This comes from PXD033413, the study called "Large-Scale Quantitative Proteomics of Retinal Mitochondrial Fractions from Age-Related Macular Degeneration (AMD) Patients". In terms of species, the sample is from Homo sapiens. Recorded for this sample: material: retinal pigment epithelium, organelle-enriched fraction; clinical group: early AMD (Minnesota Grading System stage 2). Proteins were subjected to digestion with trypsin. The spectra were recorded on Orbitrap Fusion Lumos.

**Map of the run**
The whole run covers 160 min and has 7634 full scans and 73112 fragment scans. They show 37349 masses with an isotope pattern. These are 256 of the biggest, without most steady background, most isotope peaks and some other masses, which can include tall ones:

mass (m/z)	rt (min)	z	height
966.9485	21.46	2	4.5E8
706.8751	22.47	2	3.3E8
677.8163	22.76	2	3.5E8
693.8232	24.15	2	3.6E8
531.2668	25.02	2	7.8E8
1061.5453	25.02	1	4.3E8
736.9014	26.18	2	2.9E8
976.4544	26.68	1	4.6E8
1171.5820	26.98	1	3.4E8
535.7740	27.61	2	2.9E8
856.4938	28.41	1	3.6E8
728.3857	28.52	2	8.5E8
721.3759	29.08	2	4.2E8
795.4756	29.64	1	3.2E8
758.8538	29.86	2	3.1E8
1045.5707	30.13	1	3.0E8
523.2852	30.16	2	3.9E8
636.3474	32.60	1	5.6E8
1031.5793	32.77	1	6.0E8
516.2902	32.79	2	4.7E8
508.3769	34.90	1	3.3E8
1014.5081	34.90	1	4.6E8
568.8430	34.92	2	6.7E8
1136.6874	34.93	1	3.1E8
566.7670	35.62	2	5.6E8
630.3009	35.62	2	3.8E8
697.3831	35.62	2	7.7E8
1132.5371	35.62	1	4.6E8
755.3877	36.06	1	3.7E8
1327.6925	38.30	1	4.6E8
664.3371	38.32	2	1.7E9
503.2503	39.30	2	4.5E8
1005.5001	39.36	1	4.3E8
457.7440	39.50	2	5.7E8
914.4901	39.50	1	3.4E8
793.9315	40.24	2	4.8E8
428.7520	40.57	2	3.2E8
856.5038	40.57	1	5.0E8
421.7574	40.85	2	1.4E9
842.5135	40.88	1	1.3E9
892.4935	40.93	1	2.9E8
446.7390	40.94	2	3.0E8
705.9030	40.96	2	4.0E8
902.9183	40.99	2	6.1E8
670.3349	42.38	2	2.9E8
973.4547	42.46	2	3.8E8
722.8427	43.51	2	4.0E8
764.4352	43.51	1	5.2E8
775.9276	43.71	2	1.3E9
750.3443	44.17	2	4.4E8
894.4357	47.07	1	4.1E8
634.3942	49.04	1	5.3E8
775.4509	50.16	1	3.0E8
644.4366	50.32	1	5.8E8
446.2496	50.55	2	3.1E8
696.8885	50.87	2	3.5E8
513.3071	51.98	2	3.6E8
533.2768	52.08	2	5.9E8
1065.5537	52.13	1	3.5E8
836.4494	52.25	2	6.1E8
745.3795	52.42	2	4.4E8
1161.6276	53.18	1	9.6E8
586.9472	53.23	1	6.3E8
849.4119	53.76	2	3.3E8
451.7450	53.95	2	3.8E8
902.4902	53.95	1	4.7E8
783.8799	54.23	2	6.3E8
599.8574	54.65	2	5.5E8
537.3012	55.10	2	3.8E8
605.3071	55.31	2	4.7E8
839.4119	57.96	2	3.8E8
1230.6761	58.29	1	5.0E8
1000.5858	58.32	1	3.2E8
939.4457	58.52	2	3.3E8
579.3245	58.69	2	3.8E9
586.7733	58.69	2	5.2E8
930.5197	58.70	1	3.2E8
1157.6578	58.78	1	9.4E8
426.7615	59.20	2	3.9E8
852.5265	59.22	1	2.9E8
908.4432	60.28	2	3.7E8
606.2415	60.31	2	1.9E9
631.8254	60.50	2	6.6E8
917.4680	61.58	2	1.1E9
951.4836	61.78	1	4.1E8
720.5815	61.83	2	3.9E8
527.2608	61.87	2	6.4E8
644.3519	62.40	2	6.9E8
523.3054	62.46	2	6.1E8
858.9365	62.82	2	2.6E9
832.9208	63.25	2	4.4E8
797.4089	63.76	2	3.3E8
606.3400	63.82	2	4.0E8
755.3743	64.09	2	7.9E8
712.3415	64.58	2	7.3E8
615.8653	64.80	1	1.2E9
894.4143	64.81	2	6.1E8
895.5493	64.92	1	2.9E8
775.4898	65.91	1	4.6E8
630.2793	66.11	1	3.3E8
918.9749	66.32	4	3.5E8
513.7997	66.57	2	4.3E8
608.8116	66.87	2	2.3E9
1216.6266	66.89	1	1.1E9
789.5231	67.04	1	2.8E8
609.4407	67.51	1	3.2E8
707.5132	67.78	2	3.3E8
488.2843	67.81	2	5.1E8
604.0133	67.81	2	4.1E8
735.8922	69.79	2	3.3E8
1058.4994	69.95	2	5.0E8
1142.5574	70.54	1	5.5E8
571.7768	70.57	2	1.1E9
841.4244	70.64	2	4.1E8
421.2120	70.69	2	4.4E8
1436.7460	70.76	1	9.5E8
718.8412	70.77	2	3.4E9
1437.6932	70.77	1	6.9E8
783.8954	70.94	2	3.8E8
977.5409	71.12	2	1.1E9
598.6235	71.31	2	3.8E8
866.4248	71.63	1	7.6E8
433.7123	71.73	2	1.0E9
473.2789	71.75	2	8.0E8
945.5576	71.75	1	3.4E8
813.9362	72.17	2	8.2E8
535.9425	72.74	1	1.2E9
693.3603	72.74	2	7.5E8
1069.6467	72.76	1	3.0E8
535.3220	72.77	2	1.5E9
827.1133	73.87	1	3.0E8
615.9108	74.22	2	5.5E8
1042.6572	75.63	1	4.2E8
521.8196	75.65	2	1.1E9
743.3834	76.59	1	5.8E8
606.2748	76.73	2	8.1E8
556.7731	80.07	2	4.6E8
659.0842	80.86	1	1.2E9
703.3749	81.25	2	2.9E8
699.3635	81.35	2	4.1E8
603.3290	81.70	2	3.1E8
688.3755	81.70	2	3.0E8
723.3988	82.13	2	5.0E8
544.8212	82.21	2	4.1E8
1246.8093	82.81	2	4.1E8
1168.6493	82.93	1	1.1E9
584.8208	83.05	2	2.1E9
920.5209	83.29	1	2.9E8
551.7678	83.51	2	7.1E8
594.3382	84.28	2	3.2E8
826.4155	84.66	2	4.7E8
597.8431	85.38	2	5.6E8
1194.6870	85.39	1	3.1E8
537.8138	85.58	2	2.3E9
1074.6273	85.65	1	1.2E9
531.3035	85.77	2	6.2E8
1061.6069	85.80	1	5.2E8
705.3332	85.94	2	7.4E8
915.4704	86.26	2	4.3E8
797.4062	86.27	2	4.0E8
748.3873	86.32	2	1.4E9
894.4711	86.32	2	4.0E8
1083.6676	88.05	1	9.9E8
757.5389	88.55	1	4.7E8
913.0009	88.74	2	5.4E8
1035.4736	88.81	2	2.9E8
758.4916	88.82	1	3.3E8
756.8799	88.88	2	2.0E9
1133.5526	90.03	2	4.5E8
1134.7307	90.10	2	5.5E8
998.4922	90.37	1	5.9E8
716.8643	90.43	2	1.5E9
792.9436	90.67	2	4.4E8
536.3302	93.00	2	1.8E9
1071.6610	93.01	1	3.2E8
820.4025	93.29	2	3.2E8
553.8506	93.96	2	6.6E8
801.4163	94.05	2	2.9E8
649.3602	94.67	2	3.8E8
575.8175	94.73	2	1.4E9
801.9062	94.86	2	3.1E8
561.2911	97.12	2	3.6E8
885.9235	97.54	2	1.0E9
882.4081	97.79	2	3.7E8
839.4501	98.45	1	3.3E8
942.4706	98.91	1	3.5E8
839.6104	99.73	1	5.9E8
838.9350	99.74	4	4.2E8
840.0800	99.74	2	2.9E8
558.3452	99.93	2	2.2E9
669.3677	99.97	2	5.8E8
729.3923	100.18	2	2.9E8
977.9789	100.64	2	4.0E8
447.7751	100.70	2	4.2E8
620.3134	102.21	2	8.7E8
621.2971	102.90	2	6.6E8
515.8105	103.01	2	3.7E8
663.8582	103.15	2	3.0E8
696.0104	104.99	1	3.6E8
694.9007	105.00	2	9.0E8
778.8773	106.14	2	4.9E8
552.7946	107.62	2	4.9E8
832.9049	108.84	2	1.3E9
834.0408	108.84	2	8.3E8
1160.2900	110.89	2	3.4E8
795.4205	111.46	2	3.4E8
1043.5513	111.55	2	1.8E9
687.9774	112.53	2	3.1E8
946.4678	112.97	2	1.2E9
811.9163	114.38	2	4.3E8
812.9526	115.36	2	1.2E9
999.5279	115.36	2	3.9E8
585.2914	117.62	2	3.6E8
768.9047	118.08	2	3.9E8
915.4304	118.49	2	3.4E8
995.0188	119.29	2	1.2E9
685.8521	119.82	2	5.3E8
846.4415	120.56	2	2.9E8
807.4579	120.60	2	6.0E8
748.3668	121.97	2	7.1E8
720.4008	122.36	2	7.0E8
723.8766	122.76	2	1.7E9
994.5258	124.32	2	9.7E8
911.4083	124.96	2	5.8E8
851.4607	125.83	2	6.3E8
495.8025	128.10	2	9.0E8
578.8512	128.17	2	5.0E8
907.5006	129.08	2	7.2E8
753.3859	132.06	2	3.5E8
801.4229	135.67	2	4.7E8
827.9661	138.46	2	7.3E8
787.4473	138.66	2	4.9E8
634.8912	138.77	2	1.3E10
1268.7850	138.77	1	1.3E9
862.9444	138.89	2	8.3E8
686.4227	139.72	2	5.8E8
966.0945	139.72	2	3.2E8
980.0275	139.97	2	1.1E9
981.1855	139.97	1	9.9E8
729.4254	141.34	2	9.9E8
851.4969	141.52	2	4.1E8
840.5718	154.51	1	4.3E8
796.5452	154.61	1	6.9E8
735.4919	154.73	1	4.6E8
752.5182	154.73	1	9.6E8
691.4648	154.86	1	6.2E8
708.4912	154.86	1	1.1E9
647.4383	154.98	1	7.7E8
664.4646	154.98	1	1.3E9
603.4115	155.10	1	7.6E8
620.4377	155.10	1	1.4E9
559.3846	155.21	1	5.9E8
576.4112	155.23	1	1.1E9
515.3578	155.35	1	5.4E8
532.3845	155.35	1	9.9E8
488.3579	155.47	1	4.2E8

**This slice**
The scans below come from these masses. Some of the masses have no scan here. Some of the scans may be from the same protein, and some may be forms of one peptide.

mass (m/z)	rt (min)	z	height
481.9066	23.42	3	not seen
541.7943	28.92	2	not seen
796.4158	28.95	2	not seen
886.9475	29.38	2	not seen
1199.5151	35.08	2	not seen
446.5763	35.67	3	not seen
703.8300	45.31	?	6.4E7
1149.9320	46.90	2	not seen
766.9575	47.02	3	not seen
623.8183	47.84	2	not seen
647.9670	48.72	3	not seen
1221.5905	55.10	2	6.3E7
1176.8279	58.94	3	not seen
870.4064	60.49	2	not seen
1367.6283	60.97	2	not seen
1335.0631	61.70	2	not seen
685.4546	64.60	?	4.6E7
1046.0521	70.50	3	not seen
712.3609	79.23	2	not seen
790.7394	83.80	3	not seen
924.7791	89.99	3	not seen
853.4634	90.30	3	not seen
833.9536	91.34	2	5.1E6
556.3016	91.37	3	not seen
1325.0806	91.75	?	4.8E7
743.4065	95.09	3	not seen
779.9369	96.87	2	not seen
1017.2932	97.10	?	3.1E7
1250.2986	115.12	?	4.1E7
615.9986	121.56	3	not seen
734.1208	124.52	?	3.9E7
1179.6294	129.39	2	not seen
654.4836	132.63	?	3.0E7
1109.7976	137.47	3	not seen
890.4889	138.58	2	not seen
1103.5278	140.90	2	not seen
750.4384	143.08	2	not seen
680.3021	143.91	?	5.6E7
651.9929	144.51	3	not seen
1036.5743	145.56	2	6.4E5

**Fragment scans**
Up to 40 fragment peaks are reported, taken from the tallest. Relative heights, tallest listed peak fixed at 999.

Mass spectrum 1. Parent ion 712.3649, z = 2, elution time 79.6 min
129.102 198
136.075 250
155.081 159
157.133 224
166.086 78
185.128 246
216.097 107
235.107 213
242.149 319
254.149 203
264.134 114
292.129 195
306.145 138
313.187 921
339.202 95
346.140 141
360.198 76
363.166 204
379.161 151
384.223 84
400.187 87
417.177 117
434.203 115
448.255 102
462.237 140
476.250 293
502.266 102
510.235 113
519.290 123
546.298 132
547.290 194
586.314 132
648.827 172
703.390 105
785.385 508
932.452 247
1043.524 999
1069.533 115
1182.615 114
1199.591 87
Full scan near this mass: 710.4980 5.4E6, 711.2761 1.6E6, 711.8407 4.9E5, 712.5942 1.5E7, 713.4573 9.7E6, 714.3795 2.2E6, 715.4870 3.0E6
Possible peptides:
#1 AGPNGTLFVADAYK | 60%
Source protein: Adipocyte plasma membrane-associated protein (APMAP, Q9HDC9), if the peptide is right
Fragment assignments: 1043.524: b11; 136.075: imm(Y); 129.102: y1-H2O
Apparently also in the isolation window: NTYIFPPEPSMK [z=2] - 216.097: b2; 379.161: b3; 462.237: y4; 785.385: y7; 932.452: y8

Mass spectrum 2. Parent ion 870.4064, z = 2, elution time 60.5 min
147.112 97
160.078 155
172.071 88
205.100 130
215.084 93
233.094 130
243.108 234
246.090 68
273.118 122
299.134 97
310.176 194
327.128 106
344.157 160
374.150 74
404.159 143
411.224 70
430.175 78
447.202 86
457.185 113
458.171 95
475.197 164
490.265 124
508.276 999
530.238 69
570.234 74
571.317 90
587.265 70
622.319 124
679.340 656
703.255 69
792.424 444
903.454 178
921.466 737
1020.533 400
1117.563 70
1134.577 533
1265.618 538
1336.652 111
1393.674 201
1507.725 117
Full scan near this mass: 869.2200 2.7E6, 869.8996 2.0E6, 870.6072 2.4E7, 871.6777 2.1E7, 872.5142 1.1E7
Possible peptides:
#1 MTNGAMNVEIGNPTYK | 99%
Source protein: Prolow-density lipoprotein receptor-related protein 1 (LRP1, Q07954)
Fragment assignments: 508.276: y4; 921.466: y8; 679.340: y6; 1265.618: y11; 1134.577: y10; 792.424: y7; 1020.533: y9; 243.108: int NGA; 1393.674: y13; 310.176: y2; 903.454: y8-H2O; 475.197: b5; 344.157: int TNGA; 404.159: b4; 205.100: a2; 233.094: b2; 622.319: y5; 490.265: y4-H2O; 273.118: int TNG; 1507.725: y14; 457.185: b5-H2O; 1336.652: y12; 147.112: y1; 458.171: b5-NH3; 215.084: b2-H2O; 172.071: int NG; 447.202: a5; 374.150: int NGAM; 411.224: y3; 703.255: b7-NH3; 246.090: int MN

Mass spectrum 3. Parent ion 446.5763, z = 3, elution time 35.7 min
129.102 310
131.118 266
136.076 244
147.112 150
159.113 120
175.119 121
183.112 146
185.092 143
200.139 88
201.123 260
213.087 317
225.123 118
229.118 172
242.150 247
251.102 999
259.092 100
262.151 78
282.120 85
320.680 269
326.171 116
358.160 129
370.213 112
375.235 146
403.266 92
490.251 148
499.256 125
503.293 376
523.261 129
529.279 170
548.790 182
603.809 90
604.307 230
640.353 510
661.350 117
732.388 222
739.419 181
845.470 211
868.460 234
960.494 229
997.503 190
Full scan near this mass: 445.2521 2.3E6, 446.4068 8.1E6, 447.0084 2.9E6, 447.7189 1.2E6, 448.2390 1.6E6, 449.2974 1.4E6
Possible peptides:
#1 LQVEEVHQLSR | 99%
Source protein: Diablo IAP-binding mitochondrial protein (DIABLO, Q9NR28)
Fragment assignments: 640.353: y5; 503.293: y4; 320.680: y5^2; 201.123: int LS; 242.150: b2; 868.460: y7; 604.307: y10-NH3^2; 997.503: y8; 548.790: y9^2; 739.419: y6; 229.118: int VE; 490.251: y8-H2O^2; 375.235: y3; 183.112: int LS-H2O; 358.160: int VEE; 499.256: y8^2; 175.119: y1; 225.123: b2-NH3; 370.213: y6^2; 259.092: int EE; 603.809: y10-H2O^2; 262.151: y2

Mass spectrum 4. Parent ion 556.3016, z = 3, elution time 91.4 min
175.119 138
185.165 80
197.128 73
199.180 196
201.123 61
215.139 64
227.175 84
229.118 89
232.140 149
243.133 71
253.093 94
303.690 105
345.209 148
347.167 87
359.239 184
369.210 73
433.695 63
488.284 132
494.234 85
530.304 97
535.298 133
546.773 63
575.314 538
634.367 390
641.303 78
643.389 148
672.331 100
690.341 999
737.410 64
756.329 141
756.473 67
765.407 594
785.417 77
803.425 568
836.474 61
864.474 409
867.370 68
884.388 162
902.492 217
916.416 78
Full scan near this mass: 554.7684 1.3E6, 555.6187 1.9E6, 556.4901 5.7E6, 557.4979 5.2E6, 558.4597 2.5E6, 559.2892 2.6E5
Possible peptides:
#1 GVLHQVMVLDSEALR | 99%
Source protein: DnaJ homolog subfamily C member 11 (DNAJC11, Q9NVH1)
Fragment assignments: 690.341: y6; 765.407: b7; 803.425: y7; 575.314: y5; 864.474: b8; 634.367: b6; 902.492: y8; 359.239: y3; 175.119: y1; 535.298: b5; 488.284: y4; 672.331: y6-H2O; 229.118: int LD; 785.417: y7-H2O; 737.410: a7; 201.123: int LD-CO; 836.474: a8

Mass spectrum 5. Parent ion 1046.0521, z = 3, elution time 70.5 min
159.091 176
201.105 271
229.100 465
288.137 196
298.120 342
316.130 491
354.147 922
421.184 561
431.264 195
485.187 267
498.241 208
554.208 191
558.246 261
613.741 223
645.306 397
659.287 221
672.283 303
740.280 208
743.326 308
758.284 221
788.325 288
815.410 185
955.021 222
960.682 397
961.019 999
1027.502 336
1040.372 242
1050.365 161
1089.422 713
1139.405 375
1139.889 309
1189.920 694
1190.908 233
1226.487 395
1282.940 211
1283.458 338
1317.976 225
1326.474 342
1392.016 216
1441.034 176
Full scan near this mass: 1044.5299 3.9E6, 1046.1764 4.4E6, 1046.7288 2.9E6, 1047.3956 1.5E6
Possible peptides:
#1 C(pyrocam)IPMSWTC(cam)DKEDDC(cam)EHGEDETHC(cam)NK | 40%
Source protein: Prolow-density lipoprotein receptor-related protein 1 (LRP1, Q07954), if the peptide is right
Fragment assignments: 961.019: y23^3 iso1; 354.147: b3; 1089.422: y9; 1189.920: y19^2; 421.184: y3; 316.130: int PMS; 229.100: a2; 960.682: y23^3; 1226.487: y10; 1139.405: y18^2; 1326.474: y21^2; 298.120: int PMS-H2O; 788.325: y6; 485.187: b4; 558.246: y4; 1040.372: precursor-NH3^3; 1317.976: y21-NH3^2; 613.741: y10^2; 758.284: y12^2; 659.287: y5; 1392.016: y22^2; 740.280: b6-H2O; 554.208: b5-H2O; 159.091: imm(W)

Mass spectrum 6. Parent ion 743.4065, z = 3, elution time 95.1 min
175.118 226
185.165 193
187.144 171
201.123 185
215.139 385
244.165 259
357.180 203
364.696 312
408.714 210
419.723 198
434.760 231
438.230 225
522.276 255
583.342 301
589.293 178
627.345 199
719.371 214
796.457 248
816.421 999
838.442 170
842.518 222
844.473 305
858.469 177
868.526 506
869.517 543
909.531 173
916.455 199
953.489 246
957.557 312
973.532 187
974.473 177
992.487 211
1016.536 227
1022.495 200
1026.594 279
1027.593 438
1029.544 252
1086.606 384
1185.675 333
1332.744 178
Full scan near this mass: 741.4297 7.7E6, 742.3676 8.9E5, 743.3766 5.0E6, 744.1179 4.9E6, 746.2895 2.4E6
Possible peptides:
#1 APHKPHEVFVELNELLLDK | 90%
Source protein: Anion exchange protein 2 (SLC4A2, P04920)
Fragment assignments: 1086.606: y9; 1185.675: y10; 957.557: y8; 844.473: y7; 522.276: b9^2; 1332.744: y11

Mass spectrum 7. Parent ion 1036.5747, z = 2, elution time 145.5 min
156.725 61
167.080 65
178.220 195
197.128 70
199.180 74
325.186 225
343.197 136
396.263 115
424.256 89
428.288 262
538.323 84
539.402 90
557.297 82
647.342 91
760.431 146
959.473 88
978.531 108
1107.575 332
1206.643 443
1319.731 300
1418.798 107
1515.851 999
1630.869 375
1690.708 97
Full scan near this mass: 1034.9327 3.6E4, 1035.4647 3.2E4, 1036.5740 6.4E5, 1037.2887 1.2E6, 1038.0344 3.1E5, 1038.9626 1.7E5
Possible peptides:
#1 AGLTVDPVIVEAFLASLSNR | 99%
Source protein: Phosphatidylinositol 4-kinase alpha (PI4KA, P42356)
Fragment assignments: 1515.851: y14; 1206.643: y11; 1630.869: y15; 1107.575: y10; 1319.731: y12; 325.186: b4-H2O; 760.431: y7; 343.197: b4; 978.531: y9; 1418.798: y13; 647.342: y6; 424.256: b5-H2O; 538.323: int PVIVE; 557.297: b6; 197.128: int PV

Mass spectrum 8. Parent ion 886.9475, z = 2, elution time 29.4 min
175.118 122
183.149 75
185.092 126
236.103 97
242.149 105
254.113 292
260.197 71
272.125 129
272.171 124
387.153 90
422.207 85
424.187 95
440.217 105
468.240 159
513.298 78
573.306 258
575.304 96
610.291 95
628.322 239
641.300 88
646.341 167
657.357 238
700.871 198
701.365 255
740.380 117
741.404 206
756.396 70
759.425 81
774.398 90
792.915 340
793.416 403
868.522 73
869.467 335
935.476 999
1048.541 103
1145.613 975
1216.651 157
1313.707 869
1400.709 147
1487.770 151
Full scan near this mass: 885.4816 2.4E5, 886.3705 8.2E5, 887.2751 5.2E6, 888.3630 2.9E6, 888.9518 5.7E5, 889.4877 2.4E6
Possible peptides:
#1 TSPSSPAPLPHQEATPR | 99%
Source protein: Anion exchange protein 2 (SLC4A2, P04920)
Fragment assignments: 935.476: b10; 1145.613: y10; 1313.707: y12; 793.416: y15^2 iso1; 792.915: y15^2; 254.113: int SPS-H2O; 573.306: y5; 701.365: y6; 657.357: y12^2; 700.871: y13^2; 468.240: y8^2; 1216.651: y11; 1487.770: y14; 1400.709: b14; 272.125: int SPS; 185.092: int SP; 272.171: y2; 175.118: y1; 440.217: int PSSPA; 610.291: b7-H2O

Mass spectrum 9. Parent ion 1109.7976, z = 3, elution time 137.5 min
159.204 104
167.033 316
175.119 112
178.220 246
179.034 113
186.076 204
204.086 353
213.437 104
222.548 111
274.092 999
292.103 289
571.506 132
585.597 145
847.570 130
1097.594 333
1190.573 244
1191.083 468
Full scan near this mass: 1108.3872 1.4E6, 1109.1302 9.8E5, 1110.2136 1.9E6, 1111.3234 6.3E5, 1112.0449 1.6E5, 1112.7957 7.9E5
Possible peptides: not identified

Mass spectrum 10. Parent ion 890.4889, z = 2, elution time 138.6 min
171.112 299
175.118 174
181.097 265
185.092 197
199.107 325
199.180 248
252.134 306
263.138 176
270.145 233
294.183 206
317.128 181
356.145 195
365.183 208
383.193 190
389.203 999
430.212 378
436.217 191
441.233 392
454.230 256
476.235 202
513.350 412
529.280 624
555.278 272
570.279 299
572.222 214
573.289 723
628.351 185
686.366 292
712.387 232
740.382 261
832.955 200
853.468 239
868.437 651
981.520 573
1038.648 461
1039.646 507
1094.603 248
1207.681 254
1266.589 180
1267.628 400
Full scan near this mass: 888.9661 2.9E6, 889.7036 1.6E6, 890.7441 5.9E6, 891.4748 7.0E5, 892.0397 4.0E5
Possible peptides:
#1 IIPTLEEGLQLPSPTAT | 90%
Source protein: Heterogeneous nuclear ribonucleoprotein K (HNRNPK, P61978)
Fragment assignments: 389.203: y4; 573.289: y6; 441.233: int PTLE; 252.134: int PTA-H2O; 570.279: int PTLEE; 686.366: y7; 555.278: y6-H2O; 454.230: int PSPTA; 1207.681: b11; 1094.603: b10; 199.180: a2; 853.468: b8; 270.145: int PTA; 476.235: y5; 383.193: int PSPT

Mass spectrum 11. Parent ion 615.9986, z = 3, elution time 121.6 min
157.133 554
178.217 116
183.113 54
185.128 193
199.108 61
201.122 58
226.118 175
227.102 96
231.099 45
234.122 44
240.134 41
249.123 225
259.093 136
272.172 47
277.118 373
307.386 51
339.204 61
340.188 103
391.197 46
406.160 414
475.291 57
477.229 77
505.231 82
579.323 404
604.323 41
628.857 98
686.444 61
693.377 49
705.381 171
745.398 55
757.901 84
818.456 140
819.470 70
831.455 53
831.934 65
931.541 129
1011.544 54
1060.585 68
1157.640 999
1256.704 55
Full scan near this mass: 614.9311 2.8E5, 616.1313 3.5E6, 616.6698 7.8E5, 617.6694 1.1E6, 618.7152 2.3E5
Possible peptides:
#1 ALFEEVPELLTEAEKK | 99%
Source protein: Bifunctional purine biosynthesis protein ATIC (ATIC, P31939)
Fragment assignments: 1157.640: y10; 157.133: a2; 406.160: int FEE; 579.323: y10^2; 277.118: int FE; 249.123: int FE-CO; 185.128: b2; 705.381: y6; 818.456: y7; 259.093: int EE; 931.541: y8; 340.188: int PEL; 628.857: y11^2; 227.102: int PE; 757.901: y13^2; 505.231: int FEEV; 1060.585: y9; 199.108: int PE-CO; 475.291: y4; 1256.704: y11; 693.377: y12^2; 231.099: int TE; 604.323: y5

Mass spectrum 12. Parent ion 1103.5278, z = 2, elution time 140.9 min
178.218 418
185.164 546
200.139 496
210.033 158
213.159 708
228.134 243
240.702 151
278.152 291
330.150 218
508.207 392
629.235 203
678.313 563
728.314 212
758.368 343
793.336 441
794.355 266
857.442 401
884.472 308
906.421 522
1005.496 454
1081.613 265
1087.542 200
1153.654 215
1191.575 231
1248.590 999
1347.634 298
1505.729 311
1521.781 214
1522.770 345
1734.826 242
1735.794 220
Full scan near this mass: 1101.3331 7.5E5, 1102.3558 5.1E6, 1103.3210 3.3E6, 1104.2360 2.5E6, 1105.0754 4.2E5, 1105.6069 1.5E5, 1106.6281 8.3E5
Possible peptides:
#1 VLVC(cam)GGDGTVGWVLDAVDDMK | 99%
Source protein: Diacylglycerol kinase epsilon (DGKE, P52429)
Fragment assignments: 1248.590: y11; 213.159: b2; 678.313: y6; 185.164: a2; 906.421: y8; 1005.496: y9; 793.336: y7; 508.207: y4; 1505.729: y14; 278.152: y2; 1191.575: y10

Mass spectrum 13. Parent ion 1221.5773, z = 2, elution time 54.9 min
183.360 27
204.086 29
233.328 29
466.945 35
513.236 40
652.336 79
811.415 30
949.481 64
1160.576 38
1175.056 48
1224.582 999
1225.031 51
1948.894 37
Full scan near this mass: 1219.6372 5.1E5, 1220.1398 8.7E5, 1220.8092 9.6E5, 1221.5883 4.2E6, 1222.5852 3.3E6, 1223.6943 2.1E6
Possible peptides: unassigned

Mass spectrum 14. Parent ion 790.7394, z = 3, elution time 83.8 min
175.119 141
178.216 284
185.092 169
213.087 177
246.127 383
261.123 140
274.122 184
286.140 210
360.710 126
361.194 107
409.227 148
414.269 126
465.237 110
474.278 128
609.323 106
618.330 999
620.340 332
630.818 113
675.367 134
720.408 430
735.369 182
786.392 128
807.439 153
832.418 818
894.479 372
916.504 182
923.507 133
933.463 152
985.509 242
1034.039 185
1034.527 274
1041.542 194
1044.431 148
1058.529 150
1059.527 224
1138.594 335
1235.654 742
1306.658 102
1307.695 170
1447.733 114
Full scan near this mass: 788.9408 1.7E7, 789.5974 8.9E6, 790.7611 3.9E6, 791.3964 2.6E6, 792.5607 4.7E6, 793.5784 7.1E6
Possible peptides:
#1 TTTPPPSQIPDPPFSSPITPHR | 99%
Source protein: Neurobeachin-like protein 1 (NBEAL1, Q6ZS30)
Fragment assignments: 618.330: y11^2; 1235.654: y11; 720.408: y6; 894.479: y8; 1138.594: y10; 620.340: int PPPSQI; 985.509: y18^2; 286.140: b3-H2O; 1041.542: y9; 1034.039: y19^2; 213.087: int PD; 185.092: b2-H2O; 807.439: y7; 409.227: y3; 175.119: y1; 360.710: y6^2; 1447.733: y13; 609.323: y11-H2O^2

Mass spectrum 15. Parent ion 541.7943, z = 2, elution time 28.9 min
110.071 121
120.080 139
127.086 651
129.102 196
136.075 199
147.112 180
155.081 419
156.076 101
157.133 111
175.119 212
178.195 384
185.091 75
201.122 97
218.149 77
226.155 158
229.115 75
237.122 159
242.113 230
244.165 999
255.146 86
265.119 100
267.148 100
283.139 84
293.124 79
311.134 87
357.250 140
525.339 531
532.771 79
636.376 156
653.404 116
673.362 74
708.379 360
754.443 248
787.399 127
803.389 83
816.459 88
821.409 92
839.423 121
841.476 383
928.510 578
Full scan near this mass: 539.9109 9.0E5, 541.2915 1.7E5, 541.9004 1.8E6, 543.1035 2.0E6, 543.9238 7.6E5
Possible peptides:
#1 GPSSTQPALPK | 99%
Source protein: NADH dehydrogenase [ubiquinone] iron-sulfur protein 7, mitochondrial (NDUFS7, O75251)
Fragment assignments: 244.165: y2; 127.086: a2; 928.510: y9; 525.339: y5; 155.081: b2; 841.476: y8; 754.443: y7; 242.113: b3; 129.102: y1-H2O; 147.112: y1; 226.155: y2-H2O; 636.376: y6-NH3; 357.250: y3; 839.423: b9; 821.409: b9-H2O; 311.134: b4-H2O; 185.091: int PS

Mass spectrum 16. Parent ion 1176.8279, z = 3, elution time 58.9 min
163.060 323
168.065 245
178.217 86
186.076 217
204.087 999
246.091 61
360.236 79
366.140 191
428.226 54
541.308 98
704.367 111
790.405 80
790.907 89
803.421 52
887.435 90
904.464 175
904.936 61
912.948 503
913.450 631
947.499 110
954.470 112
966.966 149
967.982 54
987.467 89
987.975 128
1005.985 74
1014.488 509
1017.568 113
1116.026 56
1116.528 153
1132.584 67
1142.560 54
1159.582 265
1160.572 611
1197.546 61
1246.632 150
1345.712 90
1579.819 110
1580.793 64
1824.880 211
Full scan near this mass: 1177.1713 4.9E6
Possible peptides:
#1 N(HexNAc2Hex8)MSFVNDLTVTQDGRK picked at isotope +1 | 90%
Source protein: Adipocyte plasma membrane-associated protein (APMAP, Q9HDC9)
Fragment assignments: 204.087: ox HexNAc; 913.450: Y0^2 iso1; 1014.488: Y1^2; 912.948: Y0^2; 168.065: ox HexNAc-2H2O; 186.076: ox HexNAc-H2O; 1824.880: Y0; 366.140: ox HexHexNAc; 1116.528: Y2^2 iso1; 1246.632: y11; 1017.568: y9; 704.367: y6; 1579.819: y14; 1345.712: y12; 790.907: y14^2 iso1; 790.405: y14^2; 360.236: y3; 1132.584: y10; 246.091: b2; 1116.026: Y2^2

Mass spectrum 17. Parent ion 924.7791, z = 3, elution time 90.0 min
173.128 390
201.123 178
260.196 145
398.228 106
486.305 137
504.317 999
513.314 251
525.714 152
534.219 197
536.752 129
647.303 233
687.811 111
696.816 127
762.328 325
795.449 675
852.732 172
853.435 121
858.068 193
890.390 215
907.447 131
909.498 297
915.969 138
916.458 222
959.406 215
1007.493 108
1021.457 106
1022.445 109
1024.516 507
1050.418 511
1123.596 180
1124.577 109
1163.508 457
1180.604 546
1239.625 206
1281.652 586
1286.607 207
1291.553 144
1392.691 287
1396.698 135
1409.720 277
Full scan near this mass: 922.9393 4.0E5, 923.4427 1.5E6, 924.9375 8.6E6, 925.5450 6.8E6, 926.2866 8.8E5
Possible peptides:
#1 VTPN(deam)GYTLDQC(cam)IQTGVDNPGHPFIK | 85%
Source protein: Creatine kinase S-type, mitochondrial (CKMT2, P17540)
Fragment assignments: 504.317: y4; 795.449: y7; 1281.652: y12; 1180.604: y11; 1024.516: y9; 173.128: a2; 909.498: y8; 1392.691: y13-NH3; 1409.720: y13; 647.303: int PN(deam)GYTL; 1286.607: y23^2; 534.219: int PN(deam)GYT; 858.068: y23^3; 1123.596: y10; 201.123: b2; 260.196: y2; 486.305: y4-H2O; 1007.493: y9-NH3; 398.228: y7^2

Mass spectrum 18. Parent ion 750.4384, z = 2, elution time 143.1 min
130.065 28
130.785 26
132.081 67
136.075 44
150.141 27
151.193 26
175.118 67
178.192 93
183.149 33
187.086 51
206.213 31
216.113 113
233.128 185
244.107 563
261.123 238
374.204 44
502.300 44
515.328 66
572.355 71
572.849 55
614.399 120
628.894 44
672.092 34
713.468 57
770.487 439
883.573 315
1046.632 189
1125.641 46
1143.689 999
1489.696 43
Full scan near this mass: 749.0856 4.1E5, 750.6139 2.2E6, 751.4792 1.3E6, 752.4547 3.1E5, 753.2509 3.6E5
Possible peptides:
#1 GWLPYLGVVLNLR | 99%
Source protein: Cytochrome P450 7B1 (CYP7B1, O75881)
Fragment assignments: 1143.689: y10; 244.107: b2; 770.487: y7; 883.573: y8; 261.123: int PY; 1046.632: y9; 233.128: int PY-CO; 614.399: y5; 216.113: a2; 572.355: y10^2; 175.118: y1; 515.328: y4; 713.468: y6; 628.894: y11^2; 136.075: imm(Y)

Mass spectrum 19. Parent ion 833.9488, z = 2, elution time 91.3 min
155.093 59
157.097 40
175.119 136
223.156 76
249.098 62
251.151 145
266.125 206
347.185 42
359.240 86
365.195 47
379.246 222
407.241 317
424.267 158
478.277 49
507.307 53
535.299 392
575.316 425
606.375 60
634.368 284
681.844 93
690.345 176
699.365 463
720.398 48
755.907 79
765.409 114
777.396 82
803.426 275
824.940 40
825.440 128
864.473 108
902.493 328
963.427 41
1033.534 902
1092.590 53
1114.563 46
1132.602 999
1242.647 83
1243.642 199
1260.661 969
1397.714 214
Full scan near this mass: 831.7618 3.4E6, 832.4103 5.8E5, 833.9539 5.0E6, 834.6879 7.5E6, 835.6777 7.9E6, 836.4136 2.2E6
The same neutral mass as scan 4, in a different charge state and at about the same time. Recurring here: that scan's b7, b8, y1, y3, y5, y6, y7 and y8.
Possible peptides:
#1 GVLHQVMVLDSEALR | 99%
Source protein: DnaJ homolog subfamily C member 11 (DNAJC11, Q9NVH1)
Fragment assignments: 1132.602: y10; 1260.661: y11; 1033.534: y9; 699.365: y12^2; 575.316: y5; 535.299: b5; 902.493: y8; 407.241: b4; 634.368: b6; 803.426: y7; 379.246: a4; 1397.714: y12; 266.125: int HQ; 1243.642: y11-NH3; 690.345: y6; 251.151: int LH; 175.119: y1; 825.440: precursor-NH3^2; 765.409: b7; 864.473: b8; 681.844: b13-NH3^2; 359.240: y3; 1242.647: y11-H2O; 755.907: y13^2; 223.156: int LH-CO; 606.375: a6; 507.307: a5; 1092.590: b10; 478.277: int VLHQ; 365.195: int HQV; 824.940: precursor-H2O^2; 157.097: b2

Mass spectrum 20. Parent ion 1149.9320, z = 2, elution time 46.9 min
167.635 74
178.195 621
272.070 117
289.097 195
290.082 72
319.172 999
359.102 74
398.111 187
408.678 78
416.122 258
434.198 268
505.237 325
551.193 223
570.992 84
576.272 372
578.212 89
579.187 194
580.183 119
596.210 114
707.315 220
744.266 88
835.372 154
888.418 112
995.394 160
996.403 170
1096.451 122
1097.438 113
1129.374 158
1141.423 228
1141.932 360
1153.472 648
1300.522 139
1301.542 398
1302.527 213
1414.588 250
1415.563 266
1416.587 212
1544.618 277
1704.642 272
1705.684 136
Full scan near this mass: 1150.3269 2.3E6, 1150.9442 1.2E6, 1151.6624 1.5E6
Possible peptides:
#1 QC(cam)SGYC(cam)ENFGTC(cam)QMAADGSR | 99%
Source protein: Prolow-density lipoprotein receptor-related protein 1 (LRP1, Q07954)
Fragment assignments: 319.172: y3; 1153.472: y11; 576.272: y6; 1141.932: precursor-NH3^2 iso1; 505.237: y5; 434.198: y4; 416.122: b4-NH3; 1414.588: y13; 1141.423: precursor-NH3^2; 551.193: int C(cam)ENF; 707.315: y7; 289.097: b2; 579.187: b5-NH3; 996.403: y9 iso1; 995.394: y9; 1129.374: b9-NH3; 835.372: y8; 1096.451: y10; 272.070: b2-NH3; 596.210: b5; 359.102: b3-NH3; 290.082: int C(cam)E

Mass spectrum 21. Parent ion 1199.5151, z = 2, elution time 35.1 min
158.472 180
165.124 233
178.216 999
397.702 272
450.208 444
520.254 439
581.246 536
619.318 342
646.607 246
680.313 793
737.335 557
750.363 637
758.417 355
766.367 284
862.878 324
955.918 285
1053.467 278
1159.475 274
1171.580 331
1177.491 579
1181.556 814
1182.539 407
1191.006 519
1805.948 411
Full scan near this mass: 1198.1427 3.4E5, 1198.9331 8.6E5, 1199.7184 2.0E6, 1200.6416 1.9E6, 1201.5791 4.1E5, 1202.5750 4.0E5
Possible peptides:
#1 TQEEGEERAESEQEAYLRED | 60%
Source protein: Diablo IAP-binding mitochondrial protein (DIABLO, Q9NR28), if the peptide is right
Fragment assignments: 1191.006: precursor-NH3^2; 862.878: y14^2; 955.918: y16^2; 766.367: y6; 1159.475: b10

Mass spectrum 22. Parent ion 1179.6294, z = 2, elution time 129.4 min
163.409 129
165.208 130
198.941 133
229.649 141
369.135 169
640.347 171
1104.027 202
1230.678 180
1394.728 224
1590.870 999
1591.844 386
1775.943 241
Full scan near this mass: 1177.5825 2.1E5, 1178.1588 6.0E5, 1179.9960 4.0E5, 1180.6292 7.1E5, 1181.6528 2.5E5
Possible peptides:
#1 ALQAAGAGQPVEGAWERPGLPGLL | 60%
Source protein: Uncharacterized protein C2orf72 (C2orf72, A6NCS6), if the peptide is right
Fragment assignments: 1590.870: y15; 1775.943: y17; 1394.728: y13; 640.347: b8

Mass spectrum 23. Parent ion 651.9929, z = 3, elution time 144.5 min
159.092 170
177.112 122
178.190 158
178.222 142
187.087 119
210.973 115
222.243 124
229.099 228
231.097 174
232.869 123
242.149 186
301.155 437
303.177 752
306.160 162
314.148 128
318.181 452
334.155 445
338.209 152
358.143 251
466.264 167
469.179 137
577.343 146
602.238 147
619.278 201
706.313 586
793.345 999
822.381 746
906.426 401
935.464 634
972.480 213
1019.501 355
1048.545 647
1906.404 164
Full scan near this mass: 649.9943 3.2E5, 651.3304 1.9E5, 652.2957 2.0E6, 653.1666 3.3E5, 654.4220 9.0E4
Possible peptides:
#1 C(pyrocam)LTEVVHILLSSNSDQR | 70%
Source protein: Neurobeachin-like protein 1 (NBEAL1, Q6ZS30), if the peptide is right
Fragment assignments: 793.345: y7; 303.177: y2; 822.381: b7; 1048.545: b9; 935.464: b8; 706.313: y6; 906.426: y8; 1019.501: y9; 358.143: b3; 229.099: a2; 619.278: y5; 231.097: int TE; 469.179: b4-H2O

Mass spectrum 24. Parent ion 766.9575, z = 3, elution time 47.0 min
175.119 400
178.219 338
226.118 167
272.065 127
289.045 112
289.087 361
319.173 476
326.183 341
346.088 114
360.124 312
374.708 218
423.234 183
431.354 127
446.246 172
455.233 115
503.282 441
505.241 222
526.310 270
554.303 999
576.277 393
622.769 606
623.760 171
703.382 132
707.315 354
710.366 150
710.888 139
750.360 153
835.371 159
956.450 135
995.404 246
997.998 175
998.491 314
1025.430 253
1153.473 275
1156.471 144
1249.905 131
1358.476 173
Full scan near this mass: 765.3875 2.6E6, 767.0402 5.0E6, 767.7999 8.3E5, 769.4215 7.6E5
Same neutral mass as scan 20, at another charge and at about the same time. Shared peaks include scan 20's y3, y5, y6, y7, y8, y9 and y11.
Possible peptides:
#1 QC(cam)SGYC(cam)ENFGTC(cam)QMAADGSR | 90%
Source protein: Prolow-density lipoprotein receptor-related protein 1 (LRP1, Q07954)
Fragment assignments: 319.173: y3; 175.119: y1; 576.277: y6; 707.315: y7; 1153.473: y11; 995.404: y9; 505.241: y5; 835.371: y8

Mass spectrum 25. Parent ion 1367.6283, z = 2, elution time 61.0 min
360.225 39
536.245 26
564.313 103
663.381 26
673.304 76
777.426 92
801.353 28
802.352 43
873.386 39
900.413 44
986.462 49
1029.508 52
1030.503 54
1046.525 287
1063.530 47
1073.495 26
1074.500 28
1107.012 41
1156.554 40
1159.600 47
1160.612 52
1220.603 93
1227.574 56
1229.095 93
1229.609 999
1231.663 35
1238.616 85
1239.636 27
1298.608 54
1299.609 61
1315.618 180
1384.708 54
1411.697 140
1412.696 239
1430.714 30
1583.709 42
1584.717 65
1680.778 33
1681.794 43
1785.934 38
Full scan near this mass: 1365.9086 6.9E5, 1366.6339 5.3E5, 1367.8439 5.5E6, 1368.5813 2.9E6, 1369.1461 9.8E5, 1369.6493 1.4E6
Possible peptides: no peptide assigned

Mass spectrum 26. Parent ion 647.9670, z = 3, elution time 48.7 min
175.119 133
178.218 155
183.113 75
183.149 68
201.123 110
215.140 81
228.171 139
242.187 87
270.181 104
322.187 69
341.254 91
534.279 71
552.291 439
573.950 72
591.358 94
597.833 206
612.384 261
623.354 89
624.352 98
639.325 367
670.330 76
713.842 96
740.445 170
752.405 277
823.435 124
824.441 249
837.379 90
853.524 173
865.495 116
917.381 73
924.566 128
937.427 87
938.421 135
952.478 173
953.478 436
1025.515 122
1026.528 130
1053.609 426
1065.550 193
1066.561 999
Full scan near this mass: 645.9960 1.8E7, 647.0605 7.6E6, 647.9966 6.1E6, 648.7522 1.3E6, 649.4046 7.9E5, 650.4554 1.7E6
Possible peptides:
#1 VNN(deam)GGC(cam)SNLC(cam)LLSPGGGHK | 55%
#2 VN(deam)NGGC(cam)SNLC(cam)LLSPGGGHK | 25%
#3 VNNGGC(cam)SN(deam)LC(cam)LLSPGGGHK | 10%
Source protein: Prolow-density lipoprotein receptor-related protein 1 (LRP1, Q07954)
Fragment assignments for the first candidate: 552.291: y6; 639.325: y7; 752.405: y8; 1025.515: y10; 865.495: y9; 917.381: b9

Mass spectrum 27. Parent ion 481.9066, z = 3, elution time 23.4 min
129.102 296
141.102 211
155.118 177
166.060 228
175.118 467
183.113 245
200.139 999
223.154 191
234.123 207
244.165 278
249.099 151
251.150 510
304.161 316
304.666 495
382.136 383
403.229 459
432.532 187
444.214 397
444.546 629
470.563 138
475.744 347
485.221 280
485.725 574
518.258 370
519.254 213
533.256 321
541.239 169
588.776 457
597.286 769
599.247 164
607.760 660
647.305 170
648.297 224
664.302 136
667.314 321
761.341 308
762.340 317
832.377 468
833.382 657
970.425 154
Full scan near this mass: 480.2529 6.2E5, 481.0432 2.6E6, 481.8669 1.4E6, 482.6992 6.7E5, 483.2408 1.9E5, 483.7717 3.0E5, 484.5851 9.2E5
Possible peptides:
#1 LHQDINDYNRR | 99%
Source protein: E3 ubiquitin-protein ligase RNF170 (RNF170, Q96K19)
Fragment assignments: 597.286: y9^2; 444.546: y10^3 iso1; 251.150: b2; 304.666: y4^2; 175.118: y1; 588.776: y9-NH3^2; 444.214: y10^3; 475.744: y7^2; 533.256: y8^2; 304.161: b5^2; 223.154: a2
Apparently also in the isolation window: NIDEHANEDVER [z=3] - 403.229: y3; 518.258: y4; 761.341: y6; 832.377: y7

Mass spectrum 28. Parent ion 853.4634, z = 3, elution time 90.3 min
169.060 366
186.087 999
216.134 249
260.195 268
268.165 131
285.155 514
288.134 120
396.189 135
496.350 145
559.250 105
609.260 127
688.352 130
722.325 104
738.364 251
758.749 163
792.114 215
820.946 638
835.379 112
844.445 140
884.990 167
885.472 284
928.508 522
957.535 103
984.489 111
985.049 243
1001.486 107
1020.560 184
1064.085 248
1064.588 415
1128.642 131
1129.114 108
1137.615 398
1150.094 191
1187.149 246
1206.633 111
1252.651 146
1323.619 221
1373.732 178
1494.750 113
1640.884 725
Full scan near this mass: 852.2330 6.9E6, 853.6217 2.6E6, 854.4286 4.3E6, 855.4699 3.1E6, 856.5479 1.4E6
Possible peptides:
#1 GQVFSALSKPGISSELLRPSDEIK | 99%
Source protein: Neurobeachin-like protein 1 (NBEAL1, Q6ZS30)
Fragment assignments: 186.087: b2; 1640.884: y15; 820.946: y15^2; 928.508: y17^2; 285.155: b3; 1064.588: y20^2 iso1; 1137.615: y21^2; 169.060: b2-NH3; 260.195: y2; 216.134: int SK; 1064.085: y20^2; 1187.149: y22^2; 985.049: y18^2; 1150.094: b22^2; 1020.560: y19^2; 1373.732: y12; 884.990: y16^2; 758.749: y21^3; 844.445: y7; 268.165: int PGI; 688.352: y6; 1206.633: b23^2; 1129.114: y21-NH3^2; 957.535: y8

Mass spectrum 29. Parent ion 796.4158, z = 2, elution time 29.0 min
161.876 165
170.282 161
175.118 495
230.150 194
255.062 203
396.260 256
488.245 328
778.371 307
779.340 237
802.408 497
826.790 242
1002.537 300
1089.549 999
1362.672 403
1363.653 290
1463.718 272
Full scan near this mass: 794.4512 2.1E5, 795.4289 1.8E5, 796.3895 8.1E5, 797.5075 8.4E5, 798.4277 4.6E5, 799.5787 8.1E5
Possible peptides:
#1 KTSSVSSISQVSPER | 99%
Source protein: Phosphatidylinositol 4-kinase alpha (PI4KA, P42356)
Fragment assignments: 1089.549: y10; 802.408: y7; 175.118: y1; 1362.672: y13; 488.245: y4; 1002.537: y9; 1463.718: y14; 230.150: b2

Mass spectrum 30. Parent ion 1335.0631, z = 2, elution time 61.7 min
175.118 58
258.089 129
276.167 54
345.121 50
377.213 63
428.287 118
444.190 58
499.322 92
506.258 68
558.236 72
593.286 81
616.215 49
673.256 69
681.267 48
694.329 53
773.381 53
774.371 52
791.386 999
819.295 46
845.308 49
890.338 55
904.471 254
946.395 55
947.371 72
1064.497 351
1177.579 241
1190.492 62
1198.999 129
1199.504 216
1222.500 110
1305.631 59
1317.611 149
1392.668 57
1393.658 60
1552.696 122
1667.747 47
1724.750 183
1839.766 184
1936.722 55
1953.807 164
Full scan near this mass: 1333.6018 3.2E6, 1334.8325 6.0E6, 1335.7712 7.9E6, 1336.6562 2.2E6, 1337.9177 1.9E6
Possible peptides:
#1 GTNPC(cam)SVNN(deam)GDC(cam)SQLC(cam)LPTSETTR | 98%
Source protein: Prolow-density lipoprotein receptor-related protein 1 (LRP1, Q07954)
Fragment assignments: 791.386: y7; 1064.497: y9; 904.471: y8; 1177.579: y10; 1199.504: y21^2 iso1; 1839.766: y16; 1724.750: y15; 1953.807: y17; 1198.999: y21^2; 258.089: int PC(cam); 1552.696: y13; 593.286: y5; 673.256: int PC(cam)SVNN(deam); 506.258: y4; 377.213: y3; 1190.492: y21-NH3^2; 1305.631: y11; 175.118: y1; 444.190: int PC(cam)SV; 1392.668: y12; 276.167: y2; 694.329: y6; 773.381: y7-H2O; 774.371: y7-NH3; 345.121: int PC(cam)S; 1667.747: y14

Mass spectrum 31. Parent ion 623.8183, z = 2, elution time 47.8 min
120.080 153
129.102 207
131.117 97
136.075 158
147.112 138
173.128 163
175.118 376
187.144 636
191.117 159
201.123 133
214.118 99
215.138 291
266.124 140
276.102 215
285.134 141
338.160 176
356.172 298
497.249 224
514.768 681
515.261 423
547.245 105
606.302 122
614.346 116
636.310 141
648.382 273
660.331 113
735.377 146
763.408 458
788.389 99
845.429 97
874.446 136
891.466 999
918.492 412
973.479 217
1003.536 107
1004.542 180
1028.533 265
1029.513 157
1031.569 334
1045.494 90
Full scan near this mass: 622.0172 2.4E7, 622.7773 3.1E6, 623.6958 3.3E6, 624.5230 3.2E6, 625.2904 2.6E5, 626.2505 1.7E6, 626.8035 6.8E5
Possible peptides:
#1 AFHQDLNFVR | 99%
Source protein: Fatty acid desaturase 3 (FADS3, Q9Y5Q0)
Fragment assignments: 891.466: y7; 514.768: y8^2; 763.408: y6; 175.118: y1; 356.172: b3; 648.382: y5; 1028.533: y8; 338.160: b3-H2O; 191.117: a2; 120.080: imm(F); 285.134: int FH; 266.124: int HQ; 874.446: y7-NH3

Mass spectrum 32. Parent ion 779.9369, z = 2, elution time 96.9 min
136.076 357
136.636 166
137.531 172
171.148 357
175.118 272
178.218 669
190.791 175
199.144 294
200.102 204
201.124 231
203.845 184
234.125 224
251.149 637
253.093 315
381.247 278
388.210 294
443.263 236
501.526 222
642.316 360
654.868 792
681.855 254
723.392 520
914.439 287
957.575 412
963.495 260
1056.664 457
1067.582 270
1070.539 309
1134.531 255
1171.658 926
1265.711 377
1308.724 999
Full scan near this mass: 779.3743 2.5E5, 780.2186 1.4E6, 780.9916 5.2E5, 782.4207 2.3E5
Possible peptides:
#1 IHHDVNELLSLLR | 90%
Source protein: Gamma-tubulin complex component 2 (TUBGCP2, Q9BSJ2)
Fragment assignments: 1308.724: y11; 1171.658: y10; 654.868: y11^2; 251.149: b2; 723.392: y12^2; 957.575: y8; 253.093: int HD; 388.210: b3; 175.118: y1; 201.124: int LS

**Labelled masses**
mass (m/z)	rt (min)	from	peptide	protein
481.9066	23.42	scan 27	LHQDINDYNRR	RNF170
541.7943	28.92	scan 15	GPSSTQPALPK	NDUFS7
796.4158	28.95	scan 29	KTSSVSSISQVSPER	PI4KA
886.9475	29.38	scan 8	TSPSSPAPLPHQEATPR	SLC4A2
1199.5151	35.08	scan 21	TQEEGEERAESEQEAYLRED (uncertain)	DIABLO, if the peptide is right
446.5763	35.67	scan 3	LQVEEVHQLSR	DIABLO
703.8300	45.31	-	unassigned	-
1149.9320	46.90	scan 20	QC(cam)SGYC(cam)ENFGTC(cam)QMAADGSR	LRP1
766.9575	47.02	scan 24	QC(cam)SGYC(cam)ENFGTC(cam)QMAADGSR	LRP1
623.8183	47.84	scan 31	AFHQDLNFVR	FADS3
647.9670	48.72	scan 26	VNN(deam)GGC(cam)SNLC(cam)LLSPGGGHK (site uncertain)	LRP1
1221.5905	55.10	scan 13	unassigned	-
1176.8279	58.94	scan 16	N(HexNAc2Hex8)MSFVNDLTVTQDGRK picked at isotope +1	APMAP
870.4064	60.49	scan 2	MTNGAMNVEIGNPTYK	LRP1
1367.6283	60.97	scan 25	unassigned	-
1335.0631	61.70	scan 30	GTNPC(cam)SVNN(deam)GDC(cam)SQLC(cam)LPTSETTR	LRP1
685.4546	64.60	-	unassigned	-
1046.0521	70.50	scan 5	C(pyrocam)IPMSWTC(cam)DKEDDC(cam)EHGEDETHC(cam)NK (only a guess)	LRP1, if the peptide is right
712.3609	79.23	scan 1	AGPNGTLFVADAYK (uncertain)	APMAP, if the peptide is right
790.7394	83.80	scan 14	TTTPPPSQIPDPPFSSPITPHR	NBEAL1
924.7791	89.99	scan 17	VTPN(deam)GYTLDQC(cam)IQTGVDNPGHPFIK	CKMT2
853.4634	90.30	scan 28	GQVFSALSKPGISSELLRPSDEIK	NBEAL1
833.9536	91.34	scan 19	GVLHQVMVLDSEALR	DNAJC11
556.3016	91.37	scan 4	GVLHQVMVLDSEALR	DNAJC11
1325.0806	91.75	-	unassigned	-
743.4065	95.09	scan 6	APHKPHEVFVELNELLLDK	SLC4A2
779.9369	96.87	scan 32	IHHDVNELLSLLR	TUBGCP2
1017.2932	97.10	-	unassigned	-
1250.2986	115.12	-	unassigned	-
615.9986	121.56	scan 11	ALFEEVPELLTEAEKK	ATIC
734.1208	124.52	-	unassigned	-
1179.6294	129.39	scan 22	ALQAAGAGQPVEGAWERPGLPGLL (uncertain)	C2orf72, if the peptide is right
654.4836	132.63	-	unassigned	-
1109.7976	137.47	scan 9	unassigned	-
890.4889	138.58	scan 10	IIPTLEEGLQLPSPTAT	HNRNPK
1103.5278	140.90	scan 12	VLVC(cam)GGDGTVGWVLDAVDDMK	DGKE
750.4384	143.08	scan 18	GWLPYLGVVLNLR	CYP7B1
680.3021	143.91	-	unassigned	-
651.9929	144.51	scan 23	C(pyrocam)LTEVVHILLSSNSDQR (uncertain)	NBEAL1, if the peptide is right
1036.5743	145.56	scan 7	AGLTVDPVIVEAFLASLSNR	PI4KA

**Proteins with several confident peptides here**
- Scans 2, 20, 24, 26 and 30: 4 peptides of Prolow-density lipoprotein receptor-related protein 1 (LRP1, Q07954). These scans cover residues 1846-1869, 3296-3314, 4307-4326 and 4459-4474 of its 4544 residues. Scan 5 may belong here too.
- Scans 6 and 8: 2 peptides of Anion exchange protein 2 (SLC4A2, P04920). These scans cover residues 169-185 and 316-334 of its 1241 residues.
- Scans 7 and 29: 2 peptides of Phosphatidylinositol 4-kinase alpha (PI4KA, P42356). These scans cover residues 254-268 and 579-598 of its 2102 residues.
- Scans 14 and 28: 2 peptides of Neurobeachin-like protein 1 (NBEAL1, Q6ZS30). These scans cover residues 719-740 and 1468-1491 of its 2694 residues. Scan 23 may belong here too.